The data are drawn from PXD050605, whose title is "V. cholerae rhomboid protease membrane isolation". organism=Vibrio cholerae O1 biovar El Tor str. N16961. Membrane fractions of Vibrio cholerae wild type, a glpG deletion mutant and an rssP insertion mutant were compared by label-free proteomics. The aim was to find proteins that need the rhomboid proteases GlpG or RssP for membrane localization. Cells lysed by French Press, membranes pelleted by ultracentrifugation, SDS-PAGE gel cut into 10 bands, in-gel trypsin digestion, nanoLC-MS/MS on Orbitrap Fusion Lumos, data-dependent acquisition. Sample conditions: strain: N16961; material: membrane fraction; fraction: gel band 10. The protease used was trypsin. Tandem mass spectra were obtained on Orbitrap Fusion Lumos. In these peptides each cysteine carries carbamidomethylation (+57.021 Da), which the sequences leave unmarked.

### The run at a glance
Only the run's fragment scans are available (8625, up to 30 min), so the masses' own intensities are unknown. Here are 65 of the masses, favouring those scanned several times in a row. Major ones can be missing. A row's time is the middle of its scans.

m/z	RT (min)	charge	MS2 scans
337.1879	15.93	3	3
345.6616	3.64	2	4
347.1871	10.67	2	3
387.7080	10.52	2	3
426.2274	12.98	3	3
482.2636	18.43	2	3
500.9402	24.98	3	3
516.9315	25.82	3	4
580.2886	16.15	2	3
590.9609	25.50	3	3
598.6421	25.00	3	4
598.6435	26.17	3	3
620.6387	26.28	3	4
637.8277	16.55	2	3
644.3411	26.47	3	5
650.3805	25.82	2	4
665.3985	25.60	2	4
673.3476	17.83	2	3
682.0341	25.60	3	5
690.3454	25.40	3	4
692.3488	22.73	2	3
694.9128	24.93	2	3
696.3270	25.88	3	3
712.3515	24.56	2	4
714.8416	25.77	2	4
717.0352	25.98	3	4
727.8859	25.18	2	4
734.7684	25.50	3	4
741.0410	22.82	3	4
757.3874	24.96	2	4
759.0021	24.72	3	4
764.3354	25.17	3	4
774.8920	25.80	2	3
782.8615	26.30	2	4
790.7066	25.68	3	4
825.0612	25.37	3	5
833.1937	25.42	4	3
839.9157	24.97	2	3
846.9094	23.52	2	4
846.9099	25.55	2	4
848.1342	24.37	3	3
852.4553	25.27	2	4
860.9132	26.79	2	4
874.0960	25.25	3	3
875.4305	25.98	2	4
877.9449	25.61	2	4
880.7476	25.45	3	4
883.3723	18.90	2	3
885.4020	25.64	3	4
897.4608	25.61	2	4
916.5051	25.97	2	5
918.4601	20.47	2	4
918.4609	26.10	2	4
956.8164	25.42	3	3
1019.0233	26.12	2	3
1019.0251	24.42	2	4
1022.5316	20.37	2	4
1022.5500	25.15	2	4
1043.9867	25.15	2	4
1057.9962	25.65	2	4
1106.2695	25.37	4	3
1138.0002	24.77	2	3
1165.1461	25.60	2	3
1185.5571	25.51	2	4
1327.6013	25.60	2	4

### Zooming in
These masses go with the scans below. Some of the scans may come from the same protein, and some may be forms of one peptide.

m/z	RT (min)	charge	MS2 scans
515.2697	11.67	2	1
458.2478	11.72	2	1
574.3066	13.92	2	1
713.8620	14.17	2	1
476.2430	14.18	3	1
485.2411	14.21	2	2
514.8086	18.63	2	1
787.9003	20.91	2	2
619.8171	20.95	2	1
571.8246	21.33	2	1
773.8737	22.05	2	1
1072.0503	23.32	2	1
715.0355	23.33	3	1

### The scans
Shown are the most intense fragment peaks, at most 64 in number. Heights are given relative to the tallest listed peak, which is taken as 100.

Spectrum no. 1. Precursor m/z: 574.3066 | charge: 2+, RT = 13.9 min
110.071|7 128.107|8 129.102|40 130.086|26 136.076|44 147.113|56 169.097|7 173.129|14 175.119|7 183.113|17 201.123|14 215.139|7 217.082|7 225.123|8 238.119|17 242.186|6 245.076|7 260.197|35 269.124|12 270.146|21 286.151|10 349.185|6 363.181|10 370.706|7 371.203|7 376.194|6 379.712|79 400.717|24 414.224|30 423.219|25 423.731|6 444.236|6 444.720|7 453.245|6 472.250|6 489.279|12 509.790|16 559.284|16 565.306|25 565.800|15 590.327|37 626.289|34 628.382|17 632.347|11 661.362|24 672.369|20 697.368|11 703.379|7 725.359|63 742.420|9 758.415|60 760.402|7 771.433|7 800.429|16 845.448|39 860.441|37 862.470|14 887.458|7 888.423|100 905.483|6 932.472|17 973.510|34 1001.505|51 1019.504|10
First choice: ERPNEVYLK (98%)
Fragment ions: 129.10 y1-H2O; 130.09 y1-NH3; 136.08 imm Y; 147.11 y1; 242.19 y2-H2O; 260.20 y2; 269.12 b2-NH3; 286.15 b2; 363.18 b6(2+); 509.79 y8(2+); 565.31 precursor-H2O(2+); 565.80 precursor-NH3(2+); 626.29 b5; 697.37 a6; 725.36 b6; 845.45 y7-NH3; 862.47 y7; 888.42 b7; 973.51 a8; 1001.51 b8

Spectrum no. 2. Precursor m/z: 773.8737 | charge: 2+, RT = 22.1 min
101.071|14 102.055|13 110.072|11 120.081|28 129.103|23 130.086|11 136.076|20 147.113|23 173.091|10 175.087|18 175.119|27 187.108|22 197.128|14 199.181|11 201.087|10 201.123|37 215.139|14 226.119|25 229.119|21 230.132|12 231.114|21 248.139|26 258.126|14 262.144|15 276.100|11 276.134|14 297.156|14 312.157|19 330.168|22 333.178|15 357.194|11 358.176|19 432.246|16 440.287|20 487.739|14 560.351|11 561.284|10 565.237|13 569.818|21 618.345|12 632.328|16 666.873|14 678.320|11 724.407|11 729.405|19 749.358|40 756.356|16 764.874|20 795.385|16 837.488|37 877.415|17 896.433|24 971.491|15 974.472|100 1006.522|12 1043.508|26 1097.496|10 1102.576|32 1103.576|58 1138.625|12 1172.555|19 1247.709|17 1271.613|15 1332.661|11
First choice: QFVEFTYAEVADK (99%)
Fragment ions: 101.07 a1; 102.06 imm E; 120.08 imm F; 129.10 y1-H2O; 130.09 y1-NH3; 136.08 imm Y; 147.11 y1; 248.14 a2; 258.13 b2-H2O; 262.14 y2; 276.13 b2; 333.18 y3; 357.19 b3-H2O; 358.18 b3-NH3; 432.25 y4; 561.28 y5; 632.33 y6; 764.87 precursor-H2O(2+); 795.39 y7; 896.43 y8; 1043.51 y9; 1097.50 b9-H2O; 1172.56 y10; 1271.61 y11

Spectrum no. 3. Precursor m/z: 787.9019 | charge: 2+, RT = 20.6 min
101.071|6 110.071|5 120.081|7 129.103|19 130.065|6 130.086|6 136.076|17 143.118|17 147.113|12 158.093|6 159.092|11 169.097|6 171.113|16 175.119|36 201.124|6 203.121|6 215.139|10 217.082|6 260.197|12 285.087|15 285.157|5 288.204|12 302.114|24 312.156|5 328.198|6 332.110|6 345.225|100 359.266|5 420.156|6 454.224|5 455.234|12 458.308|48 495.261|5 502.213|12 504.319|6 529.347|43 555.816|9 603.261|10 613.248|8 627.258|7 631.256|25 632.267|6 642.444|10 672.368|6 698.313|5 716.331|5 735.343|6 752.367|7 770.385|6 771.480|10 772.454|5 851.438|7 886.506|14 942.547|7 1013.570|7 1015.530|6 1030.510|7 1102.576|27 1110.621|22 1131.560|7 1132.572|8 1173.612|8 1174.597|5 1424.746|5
First choice: WDYPANGNQAVVLK (99%)
Fragment ions: 101.07 imm Q; 129.10 y1-H2O; 130.09 y1-NH3; 136.08 imm Y; 147.11 y1; 159.09 imm W; 260.20 y2; 302.11 b2; 359.27 y3; 555.82 y11(2+); 771.48 y7; 942.55 y9; 1013.57 y10; 1110.62 y11

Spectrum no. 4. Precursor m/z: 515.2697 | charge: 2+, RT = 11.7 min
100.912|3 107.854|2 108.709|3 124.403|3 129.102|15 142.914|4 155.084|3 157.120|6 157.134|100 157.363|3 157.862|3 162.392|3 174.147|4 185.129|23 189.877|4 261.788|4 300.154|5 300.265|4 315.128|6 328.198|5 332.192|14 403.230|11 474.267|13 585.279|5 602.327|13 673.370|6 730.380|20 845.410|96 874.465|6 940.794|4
First choice: AIDGAQAAANK (99%)
Fragment ions: 129.10 y1-H2O; 157.13 a2; 185.13 b2; 300.15 b3; 332.19 y3; 403.23 y4; 474.27 y5; 602.33 y6; 673.37 y7; 730.38 y8; 845.41 y9

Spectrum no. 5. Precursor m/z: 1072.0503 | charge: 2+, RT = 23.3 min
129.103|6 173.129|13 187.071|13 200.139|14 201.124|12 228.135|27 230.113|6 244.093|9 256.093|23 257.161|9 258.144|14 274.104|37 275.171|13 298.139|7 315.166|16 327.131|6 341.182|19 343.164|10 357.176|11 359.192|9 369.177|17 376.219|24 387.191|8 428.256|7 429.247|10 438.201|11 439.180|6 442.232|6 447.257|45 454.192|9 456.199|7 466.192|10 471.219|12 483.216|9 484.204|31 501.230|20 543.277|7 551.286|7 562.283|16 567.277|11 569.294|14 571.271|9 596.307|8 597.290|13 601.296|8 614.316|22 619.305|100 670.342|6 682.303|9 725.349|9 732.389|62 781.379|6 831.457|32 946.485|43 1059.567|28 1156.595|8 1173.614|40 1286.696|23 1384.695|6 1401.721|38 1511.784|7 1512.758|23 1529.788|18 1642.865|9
First choice: ADSLNLQDLNLDVIGDATQK (35%) / ADSLNLQDLNLDVLGDATQK (30%) / ADSLNLQDLNIDVLGDATQK (30%)
The sequence fits with Ile and with Leu.
Fragment ions (best match): 129.10 y1-H2O; 173.13 SL-CO internal; 187.07 b2; 200.14 LN-CO internal; 201.12 SL internal; 228.14 LN internal; 230.11 TQ internal; 244.09 QD internal; 256.09 b3-H2O; 257.16 y2-H2O; 258.14 y2-NH3; 274.10 b3; 275.17 y2; 315.17 SLN internal; 343.16 DLN internal; 357.18 LQD internal; 359.19 y3-NH3; 369.18 b4-H2O; 376.22 y3; 387.19 b4; 429.25 y4-H2O; 442.23 NLDV internal; 447.26 y4; 471.22 NLQD internal; 483.22 b5-H2O; 484.20 b5-NH3; 501.23 b5; 562.28 y5; 596.31 b6-H2O; 597.29 b6-NH3; 601.30 y6-H2O; 614.32 b6; 619.31 y6; 725.35 b7-NH3; 732.39 y7; 831.46 y8; 946.49 y9; 1059.57 y10; 1156.60 y11-NH3; 1173.61 y11; 1286.70 y12; 1384.70 y13-NH3; 1401.72 y13; 1511.78 y14-H2O; 1512.76 y14-NH3; 1529.79 y14; 1642.87 y15

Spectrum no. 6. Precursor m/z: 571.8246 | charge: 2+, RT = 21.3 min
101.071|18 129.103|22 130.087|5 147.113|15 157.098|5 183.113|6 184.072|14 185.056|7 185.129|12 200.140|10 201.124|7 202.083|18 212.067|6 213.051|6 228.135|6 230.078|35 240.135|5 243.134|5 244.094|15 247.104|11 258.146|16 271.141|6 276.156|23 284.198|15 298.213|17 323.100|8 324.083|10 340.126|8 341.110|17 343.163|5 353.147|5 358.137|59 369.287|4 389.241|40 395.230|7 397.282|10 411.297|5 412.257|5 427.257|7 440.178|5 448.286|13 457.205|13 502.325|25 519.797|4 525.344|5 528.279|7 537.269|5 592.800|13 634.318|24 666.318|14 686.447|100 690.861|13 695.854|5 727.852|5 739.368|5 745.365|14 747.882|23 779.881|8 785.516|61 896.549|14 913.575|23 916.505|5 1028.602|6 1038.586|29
First choice: NDQVLAIIEK (99%)
Fragment ions: 101.07 imm Q; 129.10 y1-H2O; 130.09 y1-NH3; 147.11 y1; 185.13 LA internal; 200.14 QV-CO internal; 202.08 a2; 212.07 b2-H2O; 213.05 b2-NH3; 228.14 QV internal; 230.08 b2; 243.13 IE internal; 244.09 DQ internal; 258.15 y2-H2O; 276.16 y2; 284.20 VLA internal; 298.21 LAI internal; 340.13 b3-H2O; 341.11 b3-NH3; 343.16 DQV internal; 358.14 b3; 389.24 y3; 397.28 VLAI internal; 411.30 LAII internal; 412.26 QVLA internal; 427.26 AIIE internal; 440.18 b4-NH3; 448.29 y8-H2O(2+); 457.21 b4; 502.33 y4; 686.45 y6; 785.52 y7; 896.55 y8-NH3; 913.58 y8; 1028.60 y9

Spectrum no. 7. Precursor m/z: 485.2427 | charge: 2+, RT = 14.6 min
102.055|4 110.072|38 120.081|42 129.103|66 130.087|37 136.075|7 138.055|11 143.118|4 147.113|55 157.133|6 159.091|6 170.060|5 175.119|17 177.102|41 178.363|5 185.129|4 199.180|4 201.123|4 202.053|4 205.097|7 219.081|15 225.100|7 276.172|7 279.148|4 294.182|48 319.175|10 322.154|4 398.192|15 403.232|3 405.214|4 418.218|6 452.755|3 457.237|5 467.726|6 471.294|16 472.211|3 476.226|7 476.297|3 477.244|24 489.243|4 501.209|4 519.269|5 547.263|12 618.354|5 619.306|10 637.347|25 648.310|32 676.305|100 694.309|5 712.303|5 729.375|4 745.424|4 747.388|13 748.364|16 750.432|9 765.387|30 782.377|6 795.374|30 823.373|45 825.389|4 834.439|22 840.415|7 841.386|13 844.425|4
First choice: GFGREEFK (99%)
Fragment ions: 102.06 imm E; 120.08 imm F; 129.10 y1-H2O; 130.09 y1-NH3; 147.11 y1; 177.10 a2; 205.10 b2; 276.17 y2-H2O; 294.18 y2; 405.21 y3-H2O; 418.22 b4; 519.27 a5; 547.26 b5; 648.31 a6; 676.31 b6; 748.36 y6-NH3; 765.39 y6; 795.37 a7; 823.37 b7

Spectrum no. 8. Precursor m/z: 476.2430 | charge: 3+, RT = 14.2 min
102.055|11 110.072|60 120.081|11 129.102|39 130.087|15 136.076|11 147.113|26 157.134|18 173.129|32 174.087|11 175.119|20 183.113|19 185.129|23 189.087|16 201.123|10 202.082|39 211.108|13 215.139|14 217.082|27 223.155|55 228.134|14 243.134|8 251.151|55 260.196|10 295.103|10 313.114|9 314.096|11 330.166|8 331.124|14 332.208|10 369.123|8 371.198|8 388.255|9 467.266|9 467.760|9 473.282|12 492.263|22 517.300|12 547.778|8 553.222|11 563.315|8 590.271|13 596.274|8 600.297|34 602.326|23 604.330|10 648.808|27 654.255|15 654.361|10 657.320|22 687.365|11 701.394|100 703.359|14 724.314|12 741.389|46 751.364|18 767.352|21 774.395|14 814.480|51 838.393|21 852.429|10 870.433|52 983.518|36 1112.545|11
First choice: INSELESHEQIK (99%)
Fragment ions: 102.06 imm E; 110.07 imm H; 129.10 y1-H2O; 130.09 y1-NH3; 147.11 y1; 211.11 b2-NH3; 228.13 b2; 260.20 y2; 313.11 NSE-H2O internal; 330.17 SEL internal; 331.12 NSE internal; 371.20 y6(2+); 388.26 y3; 492.26 y8(2+); 517.30 y4; 547.78 y9-H2O(2+); 600.30 y10(2+); 648.81 y11-NH3(2+); 654.36 y5; 657.32 y11(2+); 741.39 y6; 852.43 y7-H2O; 870.43 y7; 983.52 y8; 1112.55 y9

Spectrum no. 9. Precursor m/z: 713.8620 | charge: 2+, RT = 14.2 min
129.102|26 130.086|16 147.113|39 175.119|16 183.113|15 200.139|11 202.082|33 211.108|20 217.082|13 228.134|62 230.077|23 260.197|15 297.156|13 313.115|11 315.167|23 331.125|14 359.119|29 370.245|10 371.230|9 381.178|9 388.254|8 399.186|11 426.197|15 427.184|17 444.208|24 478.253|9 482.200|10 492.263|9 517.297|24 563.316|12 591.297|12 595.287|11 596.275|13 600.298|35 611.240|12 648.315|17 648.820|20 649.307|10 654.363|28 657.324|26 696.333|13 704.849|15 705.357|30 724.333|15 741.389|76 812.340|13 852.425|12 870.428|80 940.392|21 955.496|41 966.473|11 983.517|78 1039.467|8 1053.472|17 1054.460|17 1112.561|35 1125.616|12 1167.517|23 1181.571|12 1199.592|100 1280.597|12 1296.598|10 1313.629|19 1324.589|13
Same neutral mass as scan 8, at another charge and at about the same time. Recurring here: scan 8's y5, y6, y7, y8, y8(2+), y9, y10(2+) and y11(2+).
First choice: INSELESHEQIK (99%)
Fragment ions: 129.10 y1-H2O; 130.09 y1-NH3; 147.11 y1; 200.14 a2; 202.08 NS internal; 211.11 b2-NH3; 217.08 SE internal; 228.13 b2; 260.20 y2; 297.16 b3-H2O; 313.12 NSE-H2O internal; 315.17 b3; 331.13 NSE internal; 370.25 y3-H2O; 371.23 y3-NH3; 388.25 y3; 426.20 b4-H2O; 427.18 b4-NH3; 444.21 b4; 482.20 SHEQ internal; 492.26 y8(2+); 517.30 y4; 591.30 y10-H2O(2+); 600.30 y10(2+); 648.32 y11-H2O(2+); 648.82 y11-H2O(2+)+i; 654.36 y5; 657.32 y11(2+); 704.85 precursor-H2O(2+); 705.36 precursor-NH3(2+); 741.39 y6; 852.43 y7-H2O; 870.43 y7; 983.52 y8; 1039.47 b9; 1112.56 y9; 1167.52 b10; 1181.57 y10-H2O; 1199.59 y10; 1280.60 b11; 1296.60 y11-NH3; 1313.63 y11

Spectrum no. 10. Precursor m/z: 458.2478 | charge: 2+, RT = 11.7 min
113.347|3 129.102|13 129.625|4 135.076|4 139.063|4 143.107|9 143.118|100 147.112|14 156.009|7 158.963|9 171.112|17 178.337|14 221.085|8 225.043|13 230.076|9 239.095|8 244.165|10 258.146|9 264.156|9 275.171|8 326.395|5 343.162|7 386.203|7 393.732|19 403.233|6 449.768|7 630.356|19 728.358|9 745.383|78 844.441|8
First choice: AVDNLQQK (99%)
Fragment ions: 129.10 y1-H2O; 143.12 a2; 147.11 y1; 171.11 b2; 230.08 DN internal; 258.15 a3; 275.17 y2; 343.16 DNL internal; 386.20 y3-NH3; 403.23 y3; 630.36 y5; 728.36 y6-NH3; 745.38 y6

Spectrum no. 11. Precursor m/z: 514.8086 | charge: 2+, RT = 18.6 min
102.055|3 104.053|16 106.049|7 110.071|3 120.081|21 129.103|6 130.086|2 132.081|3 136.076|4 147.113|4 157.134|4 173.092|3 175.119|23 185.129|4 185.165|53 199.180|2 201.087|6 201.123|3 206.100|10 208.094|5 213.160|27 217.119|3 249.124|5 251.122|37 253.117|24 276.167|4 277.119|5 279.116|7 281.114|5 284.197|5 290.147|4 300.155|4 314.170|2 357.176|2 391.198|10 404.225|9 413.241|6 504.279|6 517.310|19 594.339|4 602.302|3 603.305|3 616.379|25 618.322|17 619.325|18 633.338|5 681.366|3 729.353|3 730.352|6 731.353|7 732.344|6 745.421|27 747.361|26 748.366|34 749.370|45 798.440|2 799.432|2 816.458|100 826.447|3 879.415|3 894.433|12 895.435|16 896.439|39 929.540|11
First choice: VLAEVLQTR (99%)
Fragment ions: 102.06 imm E; 175.12 y1; 185.17 a2; 213.16 b2; 276.17 y2; 284.20 b3; 300.16 AEV internal; 314.17 LAE internal; 404.23 y3; 413.24 b4; 517.31 y4; 616.38 y5; 745.42 y6; 798.44 y7-H2O; 799.43 y7-NH3; 816.46 y7; 929.54 y8
Likely also present: MFENLTDR, 2+, precursor 513.24. Ions: 279.12 b2; 290.15 y2; 504.28 y4; 618.32 y5; 747.36 y6; 894.43 y7

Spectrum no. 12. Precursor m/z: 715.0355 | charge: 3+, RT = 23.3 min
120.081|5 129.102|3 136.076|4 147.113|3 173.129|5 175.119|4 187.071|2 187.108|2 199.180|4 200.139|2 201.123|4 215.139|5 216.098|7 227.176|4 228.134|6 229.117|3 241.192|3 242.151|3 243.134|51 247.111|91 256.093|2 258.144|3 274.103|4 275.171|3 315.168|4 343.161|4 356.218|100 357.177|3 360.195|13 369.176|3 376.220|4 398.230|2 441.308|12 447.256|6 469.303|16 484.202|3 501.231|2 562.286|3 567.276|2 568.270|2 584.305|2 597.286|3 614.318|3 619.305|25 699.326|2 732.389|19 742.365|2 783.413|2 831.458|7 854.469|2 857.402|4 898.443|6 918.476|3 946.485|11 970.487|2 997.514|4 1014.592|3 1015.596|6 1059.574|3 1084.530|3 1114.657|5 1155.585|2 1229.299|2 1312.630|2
First choice: ADSLNLQDLNLDVIGDATQK (35%) / ADSLNLQDLNLDVLGDATQK (30%) / ADSLNLQDLNIDVLGDATQK (30%)
The sequence fits with Ile and with Leu.
Fragment ions (best match): 129.10 y1-H2O; 147.11 y1; 187.07 b2; 256.09 b3-H2O; 258.14 y2-NH3; 274.10 b3; 275.17 y2; 315.17 SLN internal; 343.16 DLN internal; 357.18 LQD internal; 369.18 b4-H2O; 376.22 y3; 447.26 y4; 484.20 b5-NH3; 501.23 b5; 562.29 y5; 597.29 b6-NH3; 614.32 b6; 619.31 y6; 732.39 y7; 831.46 y8; 857.40 b8; 946.49 y9; 970.49 b9; 1059.57 y10; 1084.53 b10; 1312.63 b12

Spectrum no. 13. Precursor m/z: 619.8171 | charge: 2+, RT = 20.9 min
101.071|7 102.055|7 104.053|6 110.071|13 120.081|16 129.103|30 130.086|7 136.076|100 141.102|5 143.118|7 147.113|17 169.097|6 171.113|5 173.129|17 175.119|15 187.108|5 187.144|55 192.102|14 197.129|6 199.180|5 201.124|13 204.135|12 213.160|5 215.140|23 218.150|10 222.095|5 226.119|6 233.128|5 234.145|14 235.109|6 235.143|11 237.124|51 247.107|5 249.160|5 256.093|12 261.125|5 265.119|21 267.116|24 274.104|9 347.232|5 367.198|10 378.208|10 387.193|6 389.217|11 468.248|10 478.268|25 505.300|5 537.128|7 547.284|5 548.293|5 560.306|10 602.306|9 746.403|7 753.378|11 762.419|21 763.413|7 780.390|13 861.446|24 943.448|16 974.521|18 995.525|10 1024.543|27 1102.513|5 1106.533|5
First choice: TYIDSVIDNAK (99%)
Fragment ions: 129.10 y1-H2O; 130.09 y1-NH3; 136.08 imm Y; 147.11 y1; 201.12 y2-NH3; 218.15 y2; 237.12 a2; 247.11 b2-H2O; 265.12 b2; 378.21 b3; 560.31 y5; 746.40 y7; 861.45 y8; 974.52 y9

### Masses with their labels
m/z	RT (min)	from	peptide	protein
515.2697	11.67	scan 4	AIDGAQAAANK	Lipoprotein (Q9KME0)
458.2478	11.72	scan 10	AVDNLQQK	Lipoprotein (Q9KME0)
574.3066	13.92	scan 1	ERPNEVYLK	Long-chain-fatty-acid--CoA ligase, putative (Q9KPM6)
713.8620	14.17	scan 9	INSELESHEQIK	Long-chain-fatty-acid--CoA ligase, putative (Q9KPM6)
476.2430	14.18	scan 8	INSELESHEQIK	Long-chain-fatty-acid--CoA ligase, putative (Q9KPM6)
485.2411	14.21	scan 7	GFGREEFK	glyA2
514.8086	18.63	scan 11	VLAEVLQTR	glyA2
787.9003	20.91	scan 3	WDYPANGNQAVVLK	psd
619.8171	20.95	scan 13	TYIDSVIDNAK	glyA2
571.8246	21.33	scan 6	NDQVLAIIEK	Lipoprotein (Q9KME0)
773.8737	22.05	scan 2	QFVEFTYAEVADK	Long-chain-fatty-acid--CoA ligase, putative (Q9KPM6)
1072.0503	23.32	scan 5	ADSLNLQDLNLDVIGDATQK (I or L uncertain)	Lipoprotein (Q9KME0)
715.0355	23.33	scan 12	ADSLNLQDLNLDVIGDATQK (I or L uncertain)	Lipoprotein (Q9KME0)

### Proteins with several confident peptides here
- Scans 1, 2, 8 and 9: 3 peptides of Long-chain-fatty-acid--CoA ligase, putative (VC_2341, Q9KPM6). These scans cover residues 29-37, 43-55 and 504-515 of its 563 residues.
- Scans 4, 5, 6, 10 and 12: 4 peptides of Lipoprotein (VC_A0421, Q9KME0). These scans cover residues 23-61 and 119-128 of its 141 residues.
- Scans 7, 11 and 13: 3 peptides of Serine hydroxymethyltransferase 2 (glyA2, Q9KMP4). These scans cover residues 299-318 and 386-393 of its 435 residues.